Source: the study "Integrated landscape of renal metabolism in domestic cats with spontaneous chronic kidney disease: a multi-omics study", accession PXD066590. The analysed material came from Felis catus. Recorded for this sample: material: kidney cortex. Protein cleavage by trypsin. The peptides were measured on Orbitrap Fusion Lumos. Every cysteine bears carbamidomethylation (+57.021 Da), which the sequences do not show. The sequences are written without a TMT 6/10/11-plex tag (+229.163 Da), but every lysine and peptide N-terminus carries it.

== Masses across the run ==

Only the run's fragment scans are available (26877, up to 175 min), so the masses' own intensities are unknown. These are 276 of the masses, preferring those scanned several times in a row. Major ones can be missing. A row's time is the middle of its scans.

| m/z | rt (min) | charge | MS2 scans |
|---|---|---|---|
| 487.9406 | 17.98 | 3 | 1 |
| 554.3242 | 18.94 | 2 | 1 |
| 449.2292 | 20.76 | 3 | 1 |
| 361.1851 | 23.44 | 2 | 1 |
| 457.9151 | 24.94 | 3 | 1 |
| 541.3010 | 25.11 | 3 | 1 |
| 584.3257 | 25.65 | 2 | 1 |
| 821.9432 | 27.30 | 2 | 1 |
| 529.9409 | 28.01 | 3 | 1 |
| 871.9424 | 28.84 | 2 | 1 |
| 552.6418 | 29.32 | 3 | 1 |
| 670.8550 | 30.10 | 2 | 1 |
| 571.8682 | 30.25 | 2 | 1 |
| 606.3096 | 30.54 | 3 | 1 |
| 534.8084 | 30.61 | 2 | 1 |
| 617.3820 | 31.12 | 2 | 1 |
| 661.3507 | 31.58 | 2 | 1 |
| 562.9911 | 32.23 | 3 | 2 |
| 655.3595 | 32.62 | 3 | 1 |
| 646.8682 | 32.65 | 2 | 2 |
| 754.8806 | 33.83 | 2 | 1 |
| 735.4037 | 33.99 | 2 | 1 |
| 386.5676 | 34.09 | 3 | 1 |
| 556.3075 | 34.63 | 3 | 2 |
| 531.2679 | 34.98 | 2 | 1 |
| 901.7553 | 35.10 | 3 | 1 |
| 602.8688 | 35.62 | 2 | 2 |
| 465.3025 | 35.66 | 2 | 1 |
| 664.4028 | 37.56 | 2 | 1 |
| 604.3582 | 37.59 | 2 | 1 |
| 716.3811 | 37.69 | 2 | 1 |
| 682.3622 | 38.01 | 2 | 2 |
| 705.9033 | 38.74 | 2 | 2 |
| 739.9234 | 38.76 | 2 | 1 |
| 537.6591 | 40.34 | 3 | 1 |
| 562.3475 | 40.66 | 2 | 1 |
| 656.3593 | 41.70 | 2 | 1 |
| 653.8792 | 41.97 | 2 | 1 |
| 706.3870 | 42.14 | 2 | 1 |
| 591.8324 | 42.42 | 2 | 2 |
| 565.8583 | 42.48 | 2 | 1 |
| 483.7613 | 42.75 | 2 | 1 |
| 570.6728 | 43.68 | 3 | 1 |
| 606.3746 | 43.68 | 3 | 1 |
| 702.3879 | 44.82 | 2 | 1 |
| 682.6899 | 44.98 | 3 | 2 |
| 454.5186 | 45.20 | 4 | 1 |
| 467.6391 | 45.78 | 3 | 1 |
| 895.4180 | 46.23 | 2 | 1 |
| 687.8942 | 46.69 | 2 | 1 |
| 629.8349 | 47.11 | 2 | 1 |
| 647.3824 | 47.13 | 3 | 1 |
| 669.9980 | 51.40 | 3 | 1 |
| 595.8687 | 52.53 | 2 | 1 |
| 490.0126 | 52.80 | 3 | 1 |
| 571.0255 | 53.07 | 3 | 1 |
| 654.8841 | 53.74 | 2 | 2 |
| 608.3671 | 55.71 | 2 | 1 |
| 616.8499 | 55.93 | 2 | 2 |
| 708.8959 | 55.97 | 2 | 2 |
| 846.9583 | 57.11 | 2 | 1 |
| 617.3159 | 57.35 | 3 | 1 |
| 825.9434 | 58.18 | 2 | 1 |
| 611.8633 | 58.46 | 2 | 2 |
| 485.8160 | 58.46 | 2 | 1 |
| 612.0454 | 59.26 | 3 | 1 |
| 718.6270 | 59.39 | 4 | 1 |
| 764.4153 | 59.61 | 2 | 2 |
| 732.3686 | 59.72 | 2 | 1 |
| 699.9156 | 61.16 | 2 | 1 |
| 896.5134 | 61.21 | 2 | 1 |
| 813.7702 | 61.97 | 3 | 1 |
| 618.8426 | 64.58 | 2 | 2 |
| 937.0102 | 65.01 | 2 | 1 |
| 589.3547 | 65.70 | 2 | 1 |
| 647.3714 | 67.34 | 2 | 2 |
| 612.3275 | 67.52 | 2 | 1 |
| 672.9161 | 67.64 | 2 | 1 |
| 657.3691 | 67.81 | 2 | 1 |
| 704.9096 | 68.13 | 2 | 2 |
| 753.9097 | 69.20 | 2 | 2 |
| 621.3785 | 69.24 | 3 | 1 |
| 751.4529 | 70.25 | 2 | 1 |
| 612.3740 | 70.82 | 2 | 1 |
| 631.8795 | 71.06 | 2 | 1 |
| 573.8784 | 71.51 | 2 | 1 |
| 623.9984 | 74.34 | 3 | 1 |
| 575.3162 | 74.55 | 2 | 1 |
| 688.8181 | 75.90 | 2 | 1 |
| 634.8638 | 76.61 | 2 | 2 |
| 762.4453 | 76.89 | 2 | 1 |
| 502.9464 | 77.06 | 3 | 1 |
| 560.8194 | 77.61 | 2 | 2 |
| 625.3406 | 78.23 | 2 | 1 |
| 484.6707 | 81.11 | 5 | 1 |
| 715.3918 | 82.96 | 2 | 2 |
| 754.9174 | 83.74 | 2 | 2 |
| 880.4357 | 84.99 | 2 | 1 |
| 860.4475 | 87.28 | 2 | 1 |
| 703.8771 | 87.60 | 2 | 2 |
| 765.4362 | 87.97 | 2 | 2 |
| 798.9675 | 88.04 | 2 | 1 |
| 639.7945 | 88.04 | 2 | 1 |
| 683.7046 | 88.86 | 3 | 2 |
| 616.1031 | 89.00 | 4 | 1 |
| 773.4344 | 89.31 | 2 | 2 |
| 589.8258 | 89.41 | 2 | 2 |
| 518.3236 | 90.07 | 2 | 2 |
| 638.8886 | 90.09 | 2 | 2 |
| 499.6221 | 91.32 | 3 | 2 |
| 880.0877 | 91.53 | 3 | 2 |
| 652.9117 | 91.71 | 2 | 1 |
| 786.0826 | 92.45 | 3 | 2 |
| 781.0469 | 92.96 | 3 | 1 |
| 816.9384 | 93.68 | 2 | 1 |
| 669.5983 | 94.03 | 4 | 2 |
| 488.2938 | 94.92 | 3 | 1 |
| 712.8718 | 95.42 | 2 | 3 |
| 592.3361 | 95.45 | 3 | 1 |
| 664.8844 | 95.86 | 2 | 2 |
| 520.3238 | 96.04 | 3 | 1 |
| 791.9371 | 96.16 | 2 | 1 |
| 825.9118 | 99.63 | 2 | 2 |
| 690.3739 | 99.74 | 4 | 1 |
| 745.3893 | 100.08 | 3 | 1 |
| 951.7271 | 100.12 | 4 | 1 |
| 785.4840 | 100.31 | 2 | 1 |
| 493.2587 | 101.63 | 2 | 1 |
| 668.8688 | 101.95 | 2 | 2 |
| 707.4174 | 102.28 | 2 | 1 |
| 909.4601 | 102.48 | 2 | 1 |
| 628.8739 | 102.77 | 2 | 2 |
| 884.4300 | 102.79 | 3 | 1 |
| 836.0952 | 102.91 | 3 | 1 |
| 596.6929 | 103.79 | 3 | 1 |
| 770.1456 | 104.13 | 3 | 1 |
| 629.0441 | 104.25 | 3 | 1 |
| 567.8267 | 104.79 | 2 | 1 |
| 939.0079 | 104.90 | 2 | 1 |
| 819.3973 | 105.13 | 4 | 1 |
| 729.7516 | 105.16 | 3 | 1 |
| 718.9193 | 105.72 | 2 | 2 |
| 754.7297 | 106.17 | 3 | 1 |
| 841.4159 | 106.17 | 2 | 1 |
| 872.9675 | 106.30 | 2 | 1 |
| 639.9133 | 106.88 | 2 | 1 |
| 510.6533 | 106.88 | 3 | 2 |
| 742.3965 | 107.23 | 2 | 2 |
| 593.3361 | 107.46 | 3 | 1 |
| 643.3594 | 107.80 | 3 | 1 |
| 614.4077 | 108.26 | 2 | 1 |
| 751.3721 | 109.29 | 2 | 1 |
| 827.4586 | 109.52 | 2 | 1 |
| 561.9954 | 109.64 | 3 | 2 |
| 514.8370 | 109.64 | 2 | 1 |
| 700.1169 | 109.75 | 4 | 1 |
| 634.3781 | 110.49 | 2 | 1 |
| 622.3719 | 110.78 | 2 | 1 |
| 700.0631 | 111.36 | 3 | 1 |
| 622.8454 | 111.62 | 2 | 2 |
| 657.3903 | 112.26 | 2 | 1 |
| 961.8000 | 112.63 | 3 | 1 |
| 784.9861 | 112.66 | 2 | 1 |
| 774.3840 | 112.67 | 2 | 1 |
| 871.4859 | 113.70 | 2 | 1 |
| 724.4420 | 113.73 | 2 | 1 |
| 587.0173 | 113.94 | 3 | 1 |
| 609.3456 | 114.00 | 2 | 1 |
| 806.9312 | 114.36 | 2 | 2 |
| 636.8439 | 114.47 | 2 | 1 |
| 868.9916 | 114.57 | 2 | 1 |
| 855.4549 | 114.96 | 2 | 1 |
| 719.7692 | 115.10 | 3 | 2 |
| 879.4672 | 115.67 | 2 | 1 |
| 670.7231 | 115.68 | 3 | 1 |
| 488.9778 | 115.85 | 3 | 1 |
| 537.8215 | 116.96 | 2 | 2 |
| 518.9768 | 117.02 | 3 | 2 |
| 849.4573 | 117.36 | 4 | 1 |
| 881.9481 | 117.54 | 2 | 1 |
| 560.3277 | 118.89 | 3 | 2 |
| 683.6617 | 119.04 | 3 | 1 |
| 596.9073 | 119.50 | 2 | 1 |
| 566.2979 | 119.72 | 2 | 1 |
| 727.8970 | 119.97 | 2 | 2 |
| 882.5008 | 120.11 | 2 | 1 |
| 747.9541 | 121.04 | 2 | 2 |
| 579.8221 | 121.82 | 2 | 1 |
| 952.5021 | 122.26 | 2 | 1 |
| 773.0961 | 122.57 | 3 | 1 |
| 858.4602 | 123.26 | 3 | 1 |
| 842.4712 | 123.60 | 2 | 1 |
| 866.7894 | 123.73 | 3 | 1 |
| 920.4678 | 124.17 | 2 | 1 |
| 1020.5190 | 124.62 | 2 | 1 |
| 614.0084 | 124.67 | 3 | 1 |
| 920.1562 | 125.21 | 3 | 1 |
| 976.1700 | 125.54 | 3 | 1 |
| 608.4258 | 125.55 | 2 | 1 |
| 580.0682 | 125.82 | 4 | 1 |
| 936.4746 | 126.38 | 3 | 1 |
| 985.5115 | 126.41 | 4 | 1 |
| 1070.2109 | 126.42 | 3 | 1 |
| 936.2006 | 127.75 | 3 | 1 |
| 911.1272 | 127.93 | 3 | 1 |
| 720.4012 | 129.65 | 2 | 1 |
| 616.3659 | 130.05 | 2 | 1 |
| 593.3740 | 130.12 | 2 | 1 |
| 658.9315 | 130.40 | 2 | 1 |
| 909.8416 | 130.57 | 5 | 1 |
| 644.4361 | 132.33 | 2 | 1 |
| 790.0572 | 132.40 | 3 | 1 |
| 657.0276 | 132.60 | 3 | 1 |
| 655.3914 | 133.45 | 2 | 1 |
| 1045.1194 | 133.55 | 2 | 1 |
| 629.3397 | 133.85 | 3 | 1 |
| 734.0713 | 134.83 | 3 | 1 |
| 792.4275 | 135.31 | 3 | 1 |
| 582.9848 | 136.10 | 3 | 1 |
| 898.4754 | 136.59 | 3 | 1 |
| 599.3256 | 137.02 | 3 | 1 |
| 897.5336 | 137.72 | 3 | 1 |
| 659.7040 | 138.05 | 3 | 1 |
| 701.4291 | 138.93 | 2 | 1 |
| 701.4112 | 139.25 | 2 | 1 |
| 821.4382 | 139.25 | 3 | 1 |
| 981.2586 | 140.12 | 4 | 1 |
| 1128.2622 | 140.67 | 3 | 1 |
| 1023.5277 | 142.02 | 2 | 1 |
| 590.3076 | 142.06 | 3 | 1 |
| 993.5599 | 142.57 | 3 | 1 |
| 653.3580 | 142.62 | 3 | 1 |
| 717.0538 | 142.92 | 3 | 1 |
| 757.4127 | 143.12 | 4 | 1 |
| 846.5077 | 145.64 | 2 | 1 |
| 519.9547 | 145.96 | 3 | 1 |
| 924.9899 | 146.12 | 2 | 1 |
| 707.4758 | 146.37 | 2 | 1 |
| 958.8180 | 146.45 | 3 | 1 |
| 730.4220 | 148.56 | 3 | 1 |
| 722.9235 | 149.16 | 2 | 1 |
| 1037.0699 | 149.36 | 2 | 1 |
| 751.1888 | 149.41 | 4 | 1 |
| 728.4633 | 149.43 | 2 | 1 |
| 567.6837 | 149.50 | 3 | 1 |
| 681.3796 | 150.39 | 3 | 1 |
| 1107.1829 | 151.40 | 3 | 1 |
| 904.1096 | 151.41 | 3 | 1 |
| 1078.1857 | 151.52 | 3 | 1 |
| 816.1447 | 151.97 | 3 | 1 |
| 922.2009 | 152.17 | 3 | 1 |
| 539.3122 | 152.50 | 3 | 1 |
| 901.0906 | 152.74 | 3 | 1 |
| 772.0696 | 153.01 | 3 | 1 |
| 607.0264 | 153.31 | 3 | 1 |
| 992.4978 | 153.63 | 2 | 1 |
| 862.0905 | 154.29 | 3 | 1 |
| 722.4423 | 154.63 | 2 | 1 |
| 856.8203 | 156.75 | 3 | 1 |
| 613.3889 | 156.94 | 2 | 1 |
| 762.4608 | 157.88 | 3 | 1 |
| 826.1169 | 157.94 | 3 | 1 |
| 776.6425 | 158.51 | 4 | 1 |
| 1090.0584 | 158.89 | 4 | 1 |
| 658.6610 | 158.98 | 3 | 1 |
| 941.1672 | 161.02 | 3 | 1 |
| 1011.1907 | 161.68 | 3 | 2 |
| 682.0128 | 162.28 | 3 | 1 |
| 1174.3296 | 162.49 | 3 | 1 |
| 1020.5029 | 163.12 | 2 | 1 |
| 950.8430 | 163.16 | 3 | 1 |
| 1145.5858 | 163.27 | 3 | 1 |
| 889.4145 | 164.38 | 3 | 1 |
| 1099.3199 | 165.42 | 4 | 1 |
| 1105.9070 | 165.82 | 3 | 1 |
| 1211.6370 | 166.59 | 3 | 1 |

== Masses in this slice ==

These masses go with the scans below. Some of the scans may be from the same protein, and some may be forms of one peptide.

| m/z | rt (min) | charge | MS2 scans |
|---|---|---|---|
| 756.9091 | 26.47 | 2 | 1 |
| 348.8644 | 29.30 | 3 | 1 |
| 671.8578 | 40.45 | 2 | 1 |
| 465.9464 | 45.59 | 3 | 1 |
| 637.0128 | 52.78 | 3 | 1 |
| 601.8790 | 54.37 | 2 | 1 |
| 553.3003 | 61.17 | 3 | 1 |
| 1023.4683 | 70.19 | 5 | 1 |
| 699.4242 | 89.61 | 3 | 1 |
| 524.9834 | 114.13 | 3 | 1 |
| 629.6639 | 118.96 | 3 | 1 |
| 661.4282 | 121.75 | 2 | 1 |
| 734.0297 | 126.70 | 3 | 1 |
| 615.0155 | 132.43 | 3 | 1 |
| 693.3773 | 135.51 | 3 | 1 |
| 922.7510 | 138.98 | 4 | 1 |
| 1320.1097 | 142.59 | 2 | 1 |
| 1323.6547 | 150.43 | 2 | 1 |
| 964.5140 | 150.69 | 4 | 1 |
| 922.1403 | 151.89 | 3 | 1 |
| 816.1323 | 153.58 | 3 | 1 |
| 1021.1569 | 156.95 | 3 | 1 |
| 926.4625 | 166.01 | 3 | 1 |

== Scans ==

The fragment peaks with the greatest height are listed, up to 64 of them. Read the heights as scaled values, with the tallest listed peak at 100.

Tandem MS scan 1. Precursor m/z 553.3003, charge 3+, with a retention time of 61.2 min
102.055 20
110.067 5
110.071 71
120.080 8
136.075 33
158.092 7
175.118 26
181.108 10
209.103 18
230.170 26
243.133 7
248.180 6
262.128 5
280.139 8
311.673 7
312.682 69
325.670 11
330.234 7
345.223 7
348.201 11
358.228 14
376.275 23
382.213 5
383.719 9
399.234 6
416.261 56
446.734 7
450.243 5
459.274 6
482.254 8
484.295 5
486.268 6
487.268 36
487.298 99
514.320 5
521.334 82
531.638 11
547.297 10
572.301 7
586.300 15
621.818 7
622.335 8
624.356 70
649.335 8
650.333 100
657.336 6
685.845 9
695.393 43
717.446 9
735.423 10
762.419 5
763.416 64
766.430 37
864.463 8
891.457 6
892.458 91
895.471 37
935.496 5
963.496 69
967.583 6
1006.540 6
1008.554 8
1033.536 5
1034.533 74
Best candidate: QEYLEAAHAAGIR
Probability correct: 0.99
Competing matches: none close
Peaks accounted for: 175.118 (y1) | 345.223 (y3) | 416.261 (y4) | 487.298 (y5) | 624.356 (y6) | 312.682 (y6++) | 695.393 (y7) | 348.201 (y7++) | 766.430 (y8) | 383.719 (y8++) | 895.471 (y9) | 1008.554 (y10) | 358.228 (b1) | 487.268 (b2) | 650.333 (b3) | 763.416 (b4) | 892.458 (b5) | 963.496 (b6) | 1034.533 (b7) | 586.300 (b8++) | 621.818 (b9++) | 657.336 (b10++) | 685.845 (b11++) | 158.092 (y1-NH3) | 399.234 (y4-NH3) | 330.234 (a1) | 459.274 (a2) | 622.335 (a3) | 735.423 (a4) | 864.463 (a5) | 935.496 (a6) | 1006.540 (a7) | 547.297 (p-H2O+++) | 181.108 (internal-AH-CO) | 209.103 (internal-AH) | 243.133 (internal-LE) | 280.139 (internal-AAH) | 102.055 (E immonium) | 110.071 (H immonium) | 136.075 (Y immonium) | 230.170 (intact tag)

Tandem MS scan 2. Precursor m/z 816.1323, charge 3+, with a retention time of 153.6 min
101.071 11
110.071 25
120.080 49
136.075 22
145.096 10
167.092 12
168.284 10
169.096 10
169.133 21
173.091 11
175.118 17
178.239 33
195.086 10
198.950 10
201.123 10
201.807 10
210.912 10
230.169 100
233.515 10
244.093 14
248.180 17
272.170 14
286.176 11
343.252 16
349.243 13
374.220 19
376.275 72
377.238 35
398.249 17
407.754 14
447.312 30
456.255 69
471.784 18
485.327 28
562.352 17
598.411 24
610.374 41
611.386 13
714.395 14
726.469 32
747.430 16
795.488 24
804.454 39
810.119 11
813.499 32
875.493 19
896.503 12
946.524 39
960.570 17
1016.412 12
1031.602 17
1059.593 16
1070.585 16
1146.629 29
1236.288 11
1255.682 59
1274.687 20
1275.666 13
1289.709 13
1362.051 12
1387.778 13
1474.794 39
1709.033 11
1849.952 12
Best candidate: IAALQSFADQLIAAGHYAK
Probability correct: 0.99
Competing matches: none close
Peaks accounted for: 376.275 (y1) | 447.312 (y2) | 610.374 (y3) | 747.430 (y4) | 374.220 (y4++) | 804.454 (y5) | 875.493 (y6) | 946.524 (y7) | 343.252 (b1) | 485.327 (b3) | 598.411 (b4) | 726.469 (b5) | 813.499 (b6) | 960.570 (b7) | 1031.602 (b8) | 1146.629 (b9) | 1274.687 (b10) | 1387.778 (b11) | 795.488 (b6-H2O) | 810.119 (p-H2O+++) | 167.092 (internal-GH-CO) | 195.086 (internal-GH) | 244.093 (internal-DQ) | 101.071 (Q immonium) | 110.071 (H immonium) | 120.080 (F immonium) | 136.075 (Y immonium) | 230.169 (intact tag) | 611.386 (y3 iso1)

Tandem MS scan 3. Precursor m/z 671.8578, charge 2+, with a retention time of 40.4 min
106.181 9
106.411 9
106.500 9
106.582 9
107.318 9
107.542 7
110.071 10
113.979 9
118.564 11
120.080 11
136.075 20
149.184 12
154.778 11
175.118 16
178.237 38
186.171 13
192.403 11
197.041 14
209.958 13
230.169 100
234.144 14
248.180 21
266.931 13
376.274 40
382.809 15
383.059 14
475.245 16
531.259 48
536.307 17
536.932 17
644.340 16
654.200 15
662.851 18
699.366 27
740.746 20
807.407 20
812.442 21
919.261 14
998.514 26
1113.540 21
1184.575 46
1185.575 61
Best candidate: DGEIYCK
Probability correct: 0.98
Competing matches: none close
Peaks accounted for: 376.274 (y1) | 536.307 (y2) | 699.366 (y3) | 812.442 (y4) | 998.514 (y6) | 531.259 (b3) | 644.340 (b4) | 807.407 (b5) | 662.851 (p-H2O++) | 136.075 (Y immonium) | 230.169 (intact tag)

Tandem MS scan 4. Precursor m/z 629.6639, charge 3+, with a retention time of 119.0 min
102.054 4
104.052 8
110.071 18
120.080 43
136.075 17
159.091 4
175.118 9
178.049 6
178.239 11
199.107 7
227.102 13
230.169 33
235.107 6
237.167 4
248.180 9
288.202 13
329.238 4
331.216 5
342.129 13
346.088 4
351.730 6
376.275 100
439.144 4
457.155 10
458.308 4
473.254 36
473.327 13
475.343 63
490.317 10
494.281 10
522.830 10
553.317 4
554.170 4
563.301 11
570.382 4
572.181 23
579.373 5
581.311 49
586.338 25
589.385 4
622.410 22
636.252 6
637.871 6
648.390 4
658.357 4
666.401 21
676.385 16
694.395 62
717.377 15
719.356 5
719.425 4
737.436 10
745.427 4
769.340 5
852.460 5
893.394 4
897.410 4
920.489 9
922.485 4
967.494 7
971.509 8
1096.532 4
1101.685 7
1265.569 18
Best candidate: TYSLPEDDDFVK
Probability correct: 0.99
Competing matches: none close
Peaks accounted for: 376.275 (y1) | 475.343 (y2) | 622.410 (y3) | 737.436 (y4) | 852.460 (y5) | 967.494 (y6) | 1096.532 (y7) | 331.216 (b1) | 494.281 (b2) | 581.311 (b3) | 694.395 (b4) | 920.489 (b6) | 1265.569 (b9) | 719.425 (y4-H2O) | 563.301 (b3-H2O) | 676.385 (b4-H2O) | 553.317 (a3) | 666.401 (a4) | 199.107 (internal-PE-CO) | 227.102 (internal-PE) | 342.129 (internal-PED) | 346.088 (internal-DDD) | 457.155 (internal-PEDD) | 572.181 (internal-PEDDD) | 102.054 (E immonium) | 120.080 (F immonium) | 136.075 (Y immonium) | 230.169 (intact tag)

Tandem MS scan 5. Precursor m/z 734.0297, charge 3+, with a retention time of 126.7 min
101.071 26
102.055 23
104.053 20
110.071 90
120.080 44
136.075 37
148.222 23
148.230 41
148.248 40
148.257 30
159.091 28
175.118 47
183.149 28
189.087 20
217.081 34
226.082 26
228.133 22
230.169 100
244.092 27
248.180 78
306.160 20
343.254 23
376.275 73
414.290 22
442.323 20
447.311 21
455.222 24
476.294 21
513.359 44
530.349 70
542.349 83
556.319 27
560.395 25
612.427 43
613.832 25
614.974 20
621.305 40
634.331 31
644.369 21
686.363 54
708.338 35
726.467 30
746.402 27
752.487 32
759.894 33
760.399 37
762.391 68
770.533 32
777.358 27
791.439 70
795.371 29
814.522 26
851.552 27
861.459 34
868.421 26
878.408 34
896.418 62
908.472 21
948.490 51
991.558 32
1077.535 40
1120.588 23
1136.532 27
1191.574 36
Best candidate: EFDSSTLNESVQNTIMR
Probability correct: 0.99
Competing matches: none close
Peaks accounted for: 175.118 (y1) | 306.160 (y2) | 634.331 (y5) | 762.391 (y6) | 861.459 (y7) | 948.490 (y8) | 1077.535 (y9) | 1191.574 (y10) | 621.305 (b3) | 708.338 (b4) | 795.371 (b5) | 896.418 (b6) | 777.358 (b5-H2O) | 878.408 (b6-H2O) | 868.421 (a6) | 101.071 (Q immonium) | 102.055 (E immonium) | 104.053 (M immonium) | 120.080 (F immonium) | 230.169 (intact tag)

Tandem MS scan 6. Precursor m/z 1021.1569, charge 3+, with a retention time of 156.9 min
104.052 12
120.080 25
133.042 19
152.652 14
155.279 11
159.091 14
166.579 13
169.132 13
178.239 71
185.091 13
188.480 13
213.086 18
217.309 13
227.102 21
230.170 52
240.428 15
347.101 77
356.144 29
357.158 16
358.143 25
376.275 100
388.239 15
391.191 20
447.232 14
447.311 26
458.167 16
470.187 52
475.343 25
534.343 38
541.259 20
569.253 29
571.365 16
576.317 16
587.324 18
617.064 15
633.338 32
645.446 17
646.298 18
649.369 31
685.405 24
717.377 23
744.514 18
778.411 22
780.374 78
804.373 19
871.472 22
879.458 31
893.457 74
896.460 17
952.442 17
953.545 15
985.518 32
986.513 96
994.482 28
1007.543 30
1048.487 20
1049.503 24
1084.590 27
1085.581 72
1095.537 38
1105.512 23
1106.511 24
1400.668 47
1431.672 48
Best candidate: LLN(deam)NWDVCADMVGTFTDTEDSAK
Probability correct: 0.90
Competing matches: none close
Peaks accounted for: 376.275 (y1) | 447.311 (y2) | 534.343 (y3) | 649.369 (y4) | 778.411 (y5) | 879.458 (y6) | 994.482 (y7) | 1095.537 (y8) | 1400.668 (y11) | 571.365 (b3) | 685.405 (b4) | 986.513 (b6) | 1085.581 (b7) | 1431.672 (b10) | 347.101 (internal-CAD) | 104.052 (M immonium) | 120.080 (F immonium) | 133.042 (C(cam) immonium) | 159.091 (W immonium) | 230.170 (intact tag)

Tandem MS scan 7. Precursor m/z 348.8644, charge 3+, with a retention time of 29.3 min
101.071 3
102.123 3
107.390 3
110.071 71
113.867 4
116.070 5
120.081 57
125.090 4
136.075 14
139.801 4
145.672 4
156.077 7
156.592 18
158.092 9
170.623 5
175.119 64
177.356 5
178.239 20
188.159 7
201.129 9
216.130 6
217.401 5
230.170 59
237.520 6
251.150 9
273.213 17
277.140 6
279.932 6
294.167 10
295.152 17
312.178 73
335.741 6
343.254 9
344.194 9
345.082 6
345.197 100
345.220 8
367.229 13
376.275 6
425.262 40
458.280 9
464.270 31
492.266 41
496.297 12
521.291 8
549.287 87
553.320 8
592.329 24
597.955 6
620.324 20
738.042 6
Best candidate: DFGALHR
Probability correct: 0.99
Competing matches: none close
Peaks accounted for: 175.119 (y1) | 312.178 (y2) | 156.592 (y2++) | 425.262 (y3) | 496.297 (y4) | 553.320 (y5) | 345.197 (b1) | 492.266 (b2) | 549.287 (b3) | 620.324 (b4) | 158.092 (y1-NH3) | 294.167 (y2-H2O) | 295.152 (y2-NH3) | 464.270 (a2) | 521.291 (a3) | 592.329 (a4) | 251.150 (internal-LH) | 110.071 (H immonium) | 120.081 (F immonium) | 230.170 (intact tag)

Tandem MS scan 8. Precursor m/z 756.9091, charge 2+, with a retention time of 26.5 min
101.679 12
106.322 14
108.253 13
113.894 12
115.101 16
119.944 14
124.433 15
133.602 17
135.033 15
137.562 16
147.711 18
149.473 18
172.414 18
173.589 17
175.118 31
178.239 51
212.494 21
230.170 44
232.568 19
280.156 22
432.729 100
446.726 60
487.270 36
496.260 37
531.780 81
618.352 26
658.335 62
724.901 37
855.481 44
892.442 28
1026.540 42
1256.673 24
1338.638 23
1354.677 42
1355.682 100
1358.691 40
Best candidate: QEGNPHVALYR
Probability correct: 0.99
Competing matches: none close
Peaks accounted for: 175.118 (y1) | 855.481 (y7) | 1026.540 (y9) | 487.270 (b2) | 658.335 (b4) | 892.442 (b6) | 446.726 (b6++) | 496.260 (b7++) | 531.780 (b8++) | 230.170 (intact tag)

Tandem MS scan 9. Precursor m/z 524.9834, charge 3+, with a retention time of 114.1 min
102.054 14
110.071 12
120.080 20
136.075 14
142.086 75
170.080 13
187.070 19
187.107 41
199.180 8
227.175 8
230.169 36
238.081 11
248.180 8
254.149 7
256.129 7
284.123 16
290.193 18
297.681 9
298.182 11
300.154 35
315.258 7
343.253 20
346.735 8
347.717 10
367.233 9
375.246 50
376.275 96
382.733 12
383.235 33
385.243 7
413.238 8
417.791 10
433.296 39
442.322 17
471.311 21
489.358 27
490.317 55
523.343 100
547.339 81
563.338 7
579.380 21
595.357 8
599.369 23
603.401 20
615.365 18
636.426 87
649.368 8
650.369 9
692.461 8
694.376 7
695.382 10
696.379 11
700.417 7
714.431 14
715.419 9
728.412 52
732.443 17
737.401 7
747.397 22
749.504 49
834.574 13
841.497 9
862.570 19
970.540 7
Best candidate: LQQEIENLK
Probability correct: 0.99
Competing matches: none close
Peaks accounted for: 376.275 (y1) | 489.358 (y2) | 603.401 (y3) | 732.443 (y4) | 343.253 (b1) | 471.311 (b2) | 599.369 (b3) | 728.412 (b4) | 841.497 (b5) | 970.540 (b6) | 714.431 (y4-H2O) | 715.419 (y4-NH3) | 315.258 (a1) | 700.417 (a4) | 102.054 (E immonium) | 230.169 (intact tag)

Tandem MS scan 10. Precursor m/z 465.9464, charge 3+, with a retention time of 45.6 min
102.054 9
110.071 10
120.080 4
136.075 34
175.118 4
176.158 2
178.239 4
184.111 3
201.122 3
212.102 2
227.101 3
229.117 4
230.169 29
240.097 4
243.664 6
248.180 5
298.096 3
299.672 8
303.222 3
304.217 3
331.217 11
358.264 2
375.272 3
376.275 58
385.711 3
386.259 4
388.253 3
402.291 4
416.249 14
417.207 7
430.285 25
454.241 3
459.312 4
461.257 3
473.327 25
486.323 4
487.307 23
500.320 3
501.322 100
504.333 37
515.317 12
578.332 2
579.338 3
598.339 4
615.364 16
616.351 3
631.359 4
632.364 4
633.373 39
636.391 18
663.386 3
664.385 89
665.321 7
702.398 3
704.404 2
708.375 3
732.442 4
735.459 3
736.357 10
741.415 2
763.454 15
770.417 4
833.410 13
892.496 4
Best candidate: TVAYVEQK
Probability correct: 0.99
Competing matches: none close
Peaks accounted for: 376.275 (y1) | 504.333 (y2) | 633.373 (y3) | 732.442 (y4) | 331.217 (b1) | 430.285 (b2) | 501.322 (b3) | 664.385 (b4) | 763.454 (b5) | 892.496 (b6) | 358.264 (y1-H2O) | 486.323 (y2-H2O) | 487.307 (y2-NH3) | 615.364 (y3-H2O) | 616.351 (y3-NH3) | 303.222 (a1) | 402.291 (a2) | 473.327 (a3) | 636.391 (a4) | 735.459 (a5) | 201.122 (internal-VE-CO) | 229.117 (internal-VE) | 102.054 (E immonium) | 136.075 (Y immonium) | 230.169 (intact tag)

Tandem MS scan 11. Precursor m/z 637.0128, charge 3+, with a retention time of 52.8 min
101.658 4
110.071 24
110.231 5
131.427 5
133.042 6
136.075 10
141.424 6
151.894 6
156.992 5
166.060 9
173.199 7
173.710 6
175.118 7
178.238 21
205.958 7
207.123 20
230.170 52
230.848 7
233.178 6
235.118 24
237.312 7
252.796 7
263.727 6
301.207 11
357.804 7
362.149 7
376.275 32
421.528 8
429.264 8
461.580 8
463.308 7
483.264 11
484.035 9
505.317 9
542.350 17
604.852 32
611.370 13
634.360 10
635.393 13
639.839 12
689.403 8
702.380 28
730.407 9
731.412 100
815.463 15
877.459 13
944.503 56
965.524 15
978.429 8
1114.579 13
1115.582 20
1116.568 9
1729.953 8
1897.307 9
Best candidate: AAGICLEPHPEEK
Probability correct: 0.99
Competing matches: none close
Peaks accounted for: 376.275 (y1) | 505.317 (y2) | 634.360 (y3) | 731.412 (y4) | 965.524 (y6) | 483.264 (y6++) | 301.207 (b1) | 429.264 (b3) | 542.350 (b4) | 702.380 (b5) | 815.463 (b6) | 944.503 (b7) | 207.123 (internal-PH-CO) | 235.118 (internal-PH) | 110.071 (H immonium) | 133.042 (C(cam) immonium) | 230.170 (intact tag)

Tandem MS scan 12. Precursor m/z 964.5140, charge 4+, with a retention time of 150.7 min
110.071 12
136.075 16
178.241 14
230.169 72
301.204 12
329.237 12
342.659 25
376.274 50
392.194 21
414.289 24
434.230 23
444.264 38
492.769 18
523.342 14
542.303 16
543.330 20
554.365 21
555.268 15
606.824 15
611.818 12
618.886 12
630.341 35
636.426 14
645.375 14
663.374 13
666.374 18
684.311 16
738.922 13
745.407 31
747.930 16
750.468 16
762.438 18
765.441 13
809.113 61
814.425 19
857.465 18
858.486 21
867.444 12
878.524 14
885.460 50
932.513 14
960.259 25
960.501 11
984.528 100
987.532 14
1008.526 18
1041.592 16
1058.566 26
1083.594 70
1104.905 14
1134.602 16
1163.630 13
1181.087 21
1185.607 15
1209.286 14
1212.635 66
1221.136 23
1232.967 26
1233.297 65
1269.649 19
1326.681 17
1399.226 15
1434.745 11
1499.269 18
Best candidate: ALEMAIEAGAEDVKETEDEEEKNIFK
Probability correct: 0.99
Competing matches: none close
Peaks accounted for: 376.274 (y1) | 523.342 (y2) | 636.426 (y3) | 750.468 (y4) | 554.365 (y5++) | 618.886 (y6++) | 747.930 (y8++) | 1163.630 (y13++) | 809.113 (y14+++) | 1399.226 (y18++) | 1434.745 (y19++) | 1499.269 (y20++) | 1104.905 (y23+++) | 1185.607 (y25+++) | 301.204 (b1) | 414.289 (b2) | 543.330 (b3) | 745.407 (b5) | 858.486 (b6) | 987.532 (b7) | 1058.566 (b8) | 1008.526 (b15++) | 1181.087 (b18++) | 738.922 (y8-H2O++) | 1326.681 (y16-NH3++) | 960.259 (p-NH3++++) | 230.169 (intact tag) | 960.501 (p-NH3++++ iso1)

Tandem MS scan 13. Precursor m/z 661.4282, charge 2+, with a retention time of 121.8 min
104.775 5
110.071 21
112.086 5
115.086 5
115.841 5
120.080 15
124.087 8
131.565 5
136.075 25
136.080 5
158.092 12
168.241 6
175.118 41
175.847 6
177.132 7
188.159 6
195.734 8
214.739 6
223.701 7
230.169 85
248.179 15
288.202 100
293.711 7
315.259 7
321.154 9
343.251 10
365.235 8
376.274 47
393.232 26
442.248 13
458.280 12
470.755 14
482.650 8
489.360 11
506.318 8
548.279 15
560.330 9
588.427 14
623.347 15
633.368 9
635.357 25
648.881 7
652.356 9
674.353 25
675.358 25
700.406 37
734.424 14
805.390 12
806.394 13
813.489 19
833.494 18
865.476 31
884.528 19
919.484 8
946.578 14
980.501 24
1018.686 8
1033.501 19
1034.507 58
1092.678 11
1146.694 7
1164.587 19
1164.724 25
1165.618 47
Best candidate: YIEVVLK
Probability correct: 0.99
Competing matches: none close
Peaks accounted for: 376.274 (y1) | 489.360 (y2) | 588.427 (y3) | 393.232 (b1) | 506.318 (b2) | 635.357 (b3) | 734.424 (b4) | 833.494 (b5) | 946.578 (b6) | 365.235 (a1) | 136.075 (Y immonium) | 230.169 (intact tag)

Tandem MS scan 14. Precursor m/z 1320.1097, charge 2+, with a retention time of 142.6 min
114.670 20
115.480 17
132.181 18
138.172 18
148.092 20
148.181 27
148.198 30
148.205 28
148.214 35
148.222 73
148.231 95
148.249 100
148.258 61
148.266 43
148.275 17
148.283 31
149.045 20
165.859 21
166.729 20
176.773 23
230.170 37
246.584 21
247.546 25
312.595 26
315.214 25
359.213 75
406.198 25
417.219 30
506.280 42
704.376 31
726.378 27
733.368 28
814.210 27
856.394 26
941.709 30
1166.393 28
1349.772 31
Best candidate: EFPTVLGNTMCTSDFYEGQGR at M+1
Probability correct: 0.90
Competing matches: none close
Peaks accounted for: 417.219 (y4) | 856.394 (y7) | 359.213 (b1) | 506.280 (b2) | 704.376 (b4) | 230.170 (intact tag)

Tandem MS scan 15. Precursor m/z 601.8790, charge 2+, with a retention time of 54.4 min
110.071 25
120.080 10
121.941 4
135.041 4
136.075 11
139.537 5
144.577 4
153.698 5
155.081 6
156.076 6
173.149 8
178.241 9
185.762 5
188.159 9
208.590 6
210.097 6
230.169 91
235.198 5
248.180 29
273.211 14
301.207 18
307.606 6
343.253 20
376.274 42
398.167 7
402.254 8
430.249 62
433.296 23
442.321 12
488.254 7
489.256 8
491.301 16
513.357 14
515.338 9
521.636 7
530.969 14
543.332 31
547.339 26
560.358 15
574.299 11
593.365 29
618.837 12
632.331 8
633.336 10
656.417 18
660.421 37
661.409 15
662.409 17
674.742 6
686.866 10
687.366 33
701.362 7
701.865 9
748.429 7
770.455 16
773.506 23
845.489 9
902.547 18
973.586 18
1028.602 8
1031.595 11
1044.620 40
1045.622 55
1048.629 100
Best candidate: AEILNGK
Probability correct: 0.99
Competing matches: none close
Peaks accounted for: 376.274 (y1) | 433.296 (y2) | 547.339 (y3) | 660.421 (y4) | 773.506 (y5) | 902.547 (y6) | 301.207 (b1) | 430.249 (b2) | 543.332 (b3) | 656.417 (b4) | 770.455 (b5) | 273.211 (a1) | 402.254 (a2) | 515.338 (a3) | 593.365 (p-NH3++) | 230.169 (intact tag)

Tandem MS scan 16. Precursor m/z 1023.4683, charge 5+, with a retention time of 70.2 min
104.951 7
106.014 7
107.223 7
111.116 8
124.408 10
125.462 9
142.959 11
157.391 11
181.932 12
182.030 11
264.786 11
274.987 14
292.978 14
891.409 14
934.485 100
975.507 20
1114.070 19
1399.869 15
Best candidate: IGDTCDNNQDIDEDGHQNNLDNCPYVPNANQADHDKDGK
Probability correct: 0.60
Competing matches: none close
Peaks accounted for: 934.485 (y13++) | 1114.070 (y16++) | 891.409 (b6) | 975.507 (y14-NH3++)

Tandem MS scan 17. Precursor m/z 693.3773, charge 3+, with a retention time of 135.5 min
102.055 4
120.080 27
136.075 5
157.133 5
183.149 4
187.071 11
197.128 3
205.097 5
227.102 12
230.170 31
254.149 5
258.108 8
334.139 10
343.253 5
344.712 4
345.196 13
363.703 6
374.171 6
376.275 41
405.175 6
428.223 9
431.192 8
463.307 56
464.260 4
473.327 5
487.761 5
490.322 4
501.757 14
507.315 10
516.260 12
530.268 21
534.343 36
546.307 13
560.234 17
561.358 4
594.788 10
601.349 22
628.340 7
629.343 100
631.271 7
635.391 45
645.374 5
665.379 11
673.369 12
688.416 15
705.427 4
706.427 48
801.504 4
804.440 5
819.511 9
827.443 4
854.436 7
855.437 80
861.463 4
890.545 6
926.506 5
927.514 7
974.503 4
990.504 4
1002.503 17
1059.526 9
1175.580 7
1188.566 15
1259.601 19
Best candidate: N(deam)GNLPEFGEAIATASK
Probability correct: 0.98
Competing matches: none close
Peaks accounted for: 376.275 (y1) | 463.307 (y2) | 534.343 (y3) | 635.391 (y4) | 706.427 (y5) | 819.511 (y6) | 890.545 (y7) | 345.196 (b1) | 516.260 (b3) | 629.343 (b4) | 855.437 (b6) | 1002.503 (b7) | 1059.526 (b8) | 1188.566 (b9) | 1259.601 (b10) | 688.416 (y5-H2O) | 344.712 (y5-H2O++) | 801.504 (y6-H2O) | 601.349 (a4) | 827.443 (a6) | 974.503 (a7) | 187.071 (internal-GE) | 205.097 (internal-FG) | 227.102 (internal-PE) | 258.108 (internal-GEA) | 334.139 (internal-EFG) | 374.171 (internal-PEF) | 405.175 (internal-FGEA) | 431.192 (internal-PEFG) | 560.234 (internal-PEFGE) | 631.271 (internal-PEFGEA) | 102.055 (E immonium) | 120.080 (F immonium) | 230.170 (intact tag)

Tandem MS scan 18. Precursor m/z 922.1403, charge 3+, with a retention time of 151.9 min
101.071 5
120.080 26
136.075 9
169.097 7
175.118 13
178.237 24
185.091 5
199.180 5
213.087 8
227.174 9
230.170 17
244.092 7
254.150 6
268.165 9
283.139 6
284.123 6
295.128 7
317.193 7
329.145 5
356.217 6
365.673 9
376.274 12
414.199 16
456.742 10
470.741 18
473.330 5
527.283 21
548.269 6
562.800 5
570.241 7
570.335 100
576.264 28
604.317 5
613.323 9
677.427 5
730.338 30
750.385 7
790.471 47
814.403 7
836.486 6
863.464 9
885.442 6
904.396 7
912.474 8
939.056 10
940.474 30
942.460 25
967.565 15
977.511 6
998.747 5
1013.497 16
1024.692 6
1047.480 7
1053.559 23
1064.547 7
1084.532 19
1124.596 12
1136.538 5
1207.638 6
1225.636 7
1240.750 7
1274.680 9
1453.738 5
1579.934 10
Best candidate: EGCPGPLLATLDQVAAGAEDPGVAAR
Probability correct: 0.99
Competing matches: none close
Peaks accounted for: 175.118 (y1) | 317.193 (y3) | 570.335 (y6) | 814.403 (y8) | 885.442 (y9) | 942.460 (y10) | 1013.497 (y11) | 1084.532 (y12) | 576.264 (b3) | 730.338 (b5) | 940.474 (b7) | 1053.559 (b8) | 1124.596 (b9) | 1225.636 (b10) | 1207.638 (b10-H2O) | 548.269 (a3) | 912.474 (a7) | 185.091 (internal-DP-CO) | 199.180 (internal-LL-CO) | 213.087 (internal-DP) | 227.174 (internal-LL) | 244.092 (internal-DQ) | 254.150 (internal-PGV) | 268.165 (internal-GPL) | 329.145 (internal-AGAE) | 414.199 (internal-DQVA) | 101.071 (Q immonium) | 230.170 (intact tag)

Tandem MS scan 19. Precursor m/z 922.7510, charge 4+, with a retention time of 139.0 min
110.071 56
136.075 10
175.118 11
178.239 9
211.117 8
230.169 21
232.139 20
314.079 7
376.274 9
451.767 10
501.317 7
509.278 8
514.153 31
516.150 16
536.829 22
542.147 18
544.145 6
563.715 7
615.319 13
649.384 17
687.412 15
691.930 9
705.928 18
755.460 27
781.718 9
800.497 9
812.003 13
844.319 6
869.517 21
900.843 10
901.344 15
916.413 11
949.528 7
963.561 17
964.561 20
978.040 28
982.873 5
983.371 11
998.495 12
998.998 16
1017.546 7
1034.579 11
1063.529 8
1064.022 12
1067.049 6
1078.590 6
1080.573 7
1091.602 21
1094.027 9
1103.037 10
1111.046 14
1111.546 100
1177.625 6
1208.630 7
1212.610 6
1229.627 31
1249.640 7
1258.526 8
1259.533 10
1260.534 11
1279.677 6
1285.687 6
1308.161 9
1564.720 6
Best candidate: GEWIKPGAIVIDCGINYIPDDTKPN(deam)GR at M+1
Probability correct: 0.90
Competing matches: none close
Peaks accounted for: 175.118 (y1) | 232.139 (y2) | 451.767 (y6++) | 1017.546 (y7) | 509.278 (y7++) | 1229.627 (y9) | 615.319 (y9++) | 1308.161 (y22++) | 536.829 (b5++) | 649.384 (b8++) | 705.928 (b9++) | 755.460 (b10++) | 812.003 (b11++) | 869.517 (b12++) | 949.528 (b13++) | 978.040 (b14++) | 1034.579 (b15++) | 1091.602 (b16++) | 1212.610 (y9-NH3) | 136.075 (Y immonium) | 230.169 (intact tag)

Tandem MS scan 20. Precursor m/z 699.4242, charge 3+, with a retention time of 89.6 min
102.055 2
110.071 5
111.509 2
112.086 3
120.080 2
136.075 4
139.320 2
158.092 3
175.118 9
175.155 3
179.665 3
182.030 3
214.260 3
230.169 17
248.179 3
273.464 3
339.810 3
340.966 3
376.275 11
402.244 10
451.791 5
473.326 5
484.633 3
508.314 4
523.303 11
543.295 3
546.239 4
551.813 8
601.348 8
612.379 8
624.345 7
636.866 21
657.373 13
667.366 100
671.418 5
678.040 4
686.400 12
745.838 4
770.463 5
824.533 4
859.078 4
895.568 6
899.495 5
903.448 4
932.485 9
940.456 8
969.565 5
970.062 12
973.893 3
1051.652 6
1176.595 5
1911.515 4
Best candidate: KGQSADGVAVIPVLQR
Probability correct: 0.90
Competing matches: none close
Peaks accounted for: 175.118 (y1) | 612.379 (y5) | 824.533 (y7) | 895.568 (y8) | 1051.652 (y10) | 523.303 (b6++) | 551.813 (b7++) | 601.348 (b8++) | 636.866 (b9++) | 686.400 (b10++) | 158.092 (y1-NH3) | 543.295 (b7-NH3++) | 112.086 (R-NH3 immonium) | 230.169 (intact tag)

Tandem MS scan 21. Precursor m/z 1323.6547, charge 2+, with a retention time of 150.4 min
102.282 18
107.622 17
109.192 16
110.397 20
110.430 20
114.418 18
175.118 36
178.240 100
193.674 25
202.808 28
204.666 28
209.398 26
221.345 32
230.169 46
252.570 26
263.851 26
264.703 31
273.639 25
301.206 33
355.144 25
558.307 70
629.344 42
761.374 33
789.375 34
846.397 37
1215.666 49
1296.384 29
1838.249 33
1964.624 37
Best candidate: AQEACGPLEMDSALSVVQNLER
Probability correct: 0.90
Competing matches: none close
Peaks accounted for: 175.118 (y1) | 1215.666 (y11) | 301.206 (b1) | 558.307 (b3) | 629.344 (b4) | 789.375 (b5) | 846.397 (b6) | 761.374 (a5) | 230.169 (intact tag)

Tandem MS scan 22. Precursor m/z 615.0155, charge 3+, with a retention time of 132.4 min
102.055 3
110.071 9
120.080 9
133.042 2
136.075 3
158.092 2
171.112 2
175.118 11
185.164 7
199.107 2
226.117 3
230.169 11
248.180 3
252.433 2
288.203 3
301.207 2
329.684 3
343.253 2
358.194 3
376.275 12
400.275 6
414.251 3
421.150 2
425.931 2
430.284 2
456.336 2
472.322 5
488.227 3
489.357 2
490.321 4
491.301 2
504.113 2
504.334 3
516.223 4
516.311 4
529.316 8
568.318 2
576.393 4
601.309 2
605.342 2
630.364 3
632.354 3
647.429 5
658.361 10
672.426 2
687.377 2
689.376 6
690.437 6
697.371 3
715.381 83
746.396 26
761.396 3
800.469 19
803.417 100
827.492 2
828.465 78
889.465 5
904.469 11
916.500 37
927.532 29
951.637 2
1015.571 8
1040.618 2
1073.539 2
Best candidate: AVEEGIVLGGGCALLR
Probability correct: 0.99
Competing matches: none close
Peaks accounted for: 175.118 (y1) | 288.203 (y2) | 472.322 (y4) | 632.354 (y5) | 689.376 (y6) | 746.396 (y7) | 803.417 (y8) | 916.500 (y9) | 1015.571 (y10) | 301.207 (b1) | 400.275 (b2) | 529.316 (b3) | 658.361 (b4) | 715.381 (b5) | 828.465 (b6) | 927.532 (b7) | 1040.618 (b8) | 158.092 (y1-NH3) | 697.371 (b5-H2O) | 630.364 (a4) | 687.377 (a5) | 800.469 (a6) | 171.112 (internal-GI) | 102.055 (E immonium) | 133.042 (C(cam) immonium) | 230.169 (intact tag)

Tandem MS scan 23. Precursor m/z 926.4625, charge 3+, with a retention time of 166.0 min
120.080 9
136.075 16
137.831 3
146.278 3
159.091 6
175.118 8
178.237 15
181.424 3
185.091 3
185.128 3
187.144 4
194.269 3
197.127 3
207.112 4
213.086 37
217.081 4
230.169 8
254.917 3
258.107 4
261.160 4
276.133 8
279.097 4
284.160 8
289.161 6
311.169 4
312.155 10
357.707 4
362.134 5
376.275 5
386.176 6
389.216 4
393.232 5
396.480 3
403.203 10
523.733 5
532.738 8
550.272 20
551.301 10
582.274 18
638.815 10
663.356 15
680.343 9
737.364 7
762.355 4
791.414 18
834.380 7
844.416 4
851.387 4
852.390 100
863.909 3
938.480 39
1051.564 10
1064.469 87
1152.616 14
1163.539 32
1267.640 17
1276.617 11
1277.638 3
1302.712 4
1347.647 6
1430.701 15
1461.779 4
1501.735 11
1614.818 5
Best candidate: YSAEGDPDVLAYDTIFQIFNNR
Probability correct: 0.99
Competing matches: none close
Peaks accounted for: 175.118 (y1) | 289.161 (y2) | 403.203 (y3) | 550.272 (y4) | 663.356 (y5) | 791.414 (y6) | 938.480 (y7) | 1051.564 (y8) | 1152.616 (y9) | 1267.640 (y10) | 1430.701 (y11) | 1501.735 (y12) | 1614.818 (y13) | 393.232 (b1) | 551.301 (b3) | 680.343 (b4) | 737.364 (b5) | 852.390 (b6) | 1064.469 (b8) | 1163.539 (b9) | 1276.617 (b10) | 1347.647 (b11) | 386.176 (y3-NH3) | 834.380 (b6-H2O) | 185.091 (internal-DP-CO) | 185.128 (internal-LA) | 213.086 (internal-DP) | 217.081 (internal-DT) | 258.107 (internal-AEG) | 261.160 (internal-IF) | 276.133 (internal-FQ) | 279.097 (internal-YD) | 312.155 (internal-PDV) | 389.216 (internal-IFQ) | 120.080 (F immonium) | 136.075 (Y immonium) | 230.169 (intact tag) | 1277.638 (b10 iso1)

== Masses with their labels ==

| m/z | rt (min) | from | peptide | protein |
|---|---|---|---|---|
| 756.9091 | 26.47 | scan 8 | QEGNPHVALYR | HYOU1 |
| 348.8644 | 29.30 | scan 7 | DFGALHR | TARS2 |
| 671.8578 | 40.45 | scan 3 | DGEIYCK | CSRP1 |
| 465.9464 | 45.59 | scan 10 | TVAYVEQK | PDIA3 |
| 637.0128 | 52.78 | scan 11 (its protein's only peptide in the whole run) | AAGICLEPHPEEK | MICU1 (rests on one peptide) |
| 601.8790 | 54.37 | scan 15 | AEILNGK | MTHFD1 |
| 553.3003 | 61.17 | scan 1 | QEYLEAAHAAGIR | UPP1 |
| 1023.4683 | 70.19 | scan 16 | IGDTCDNNQDIDEDGHQNNLDNCPYVPNANQADHDKDGK (uncertain) | THBS1, if the peptide is right |
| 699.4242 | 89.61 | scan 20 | KGQSADGVAVIPVLQR | NUDT5 |
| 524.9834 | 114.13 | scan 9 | LQQEIENLK | CCDC93 |
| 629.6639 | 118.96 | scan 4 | TYSLPEDDDFVK | CCDC93 |
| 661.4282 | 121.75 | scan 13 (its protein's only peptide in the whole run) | YIEVVLK | ATP6V1G3 (rests on one peptide) |
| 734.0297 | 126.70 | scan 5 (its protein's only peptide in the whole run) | EFDSSTLNESVQNTIMR | YIPF6 (rests on one peptide) |
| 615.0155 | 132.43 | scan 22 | AVEEGIVLGGGCALLR | 60 kDa heat shock protein, mitochondrial (A0ABI7YC12) |
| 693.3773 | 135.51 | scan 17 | N(deam)GNLPEFGEAIATASK | TLN1 |
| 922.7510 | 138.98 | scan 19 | GEWIKPGAIVIDCGINYIPDDTKPN(deam)GR at M+1 | MTHFD1 |
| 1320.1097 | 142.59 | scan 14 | EFPTVLGNTMCTSDFYEGQGR at M+1 | UPP1 |
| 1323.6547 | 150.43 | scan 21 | AQEACGPLEMDSALSVVQNLER | TLN1 |
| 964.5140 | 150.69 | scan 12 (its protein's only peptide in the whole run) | ALEMAIEAGAEDVKETEDEEEKNIFK | TACO1 (rests on one peptide) |
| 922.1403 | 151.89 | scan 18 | EGCPGPLLATLDQVAAGAEDPGVAAR | FCSK |
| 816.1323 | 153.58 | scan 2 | IAALQSFADQLIAAGHYAK | SPTAN1 |
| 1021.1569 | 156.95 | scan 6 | LLN(deam)NWDVCADMVGTFTDTEDSAK | RBP4 |
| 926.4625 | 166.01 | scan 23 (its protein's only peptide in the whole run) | YSAEGDPDVLAYDTIFQIFNNR | CASP1 (rests on one peptide) |

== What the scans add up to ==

- Scans 1 and 14: 2 peptides of Uridine phosphorylase 1 (UPP1, A0ABI7XSI2). These scans cover residues 238-258 and 272-284 of its 355 residues.
- Scans 4 and 9: 2 peptides of Coiled-coil domain-containing protein 93 (CCDC93, A0ABI7WLX0). These scans cover residues 149-160 and 420-428 of its 704 residues.
- Scans 15 and 19: 2 peptides of C-1-tetrahydrofolate synthase, cytoplasmic (MTHFD1, A0ABI8A560). These scans cover residues 4-10 and 224-250 of its 935 residues.
- Scans 17 and 21: 2 peptides of Talin 1 (TLN1, A0ABI7X3T2). These scans cover residues 1041-1062 and 1416-1431 of its 2541 residues.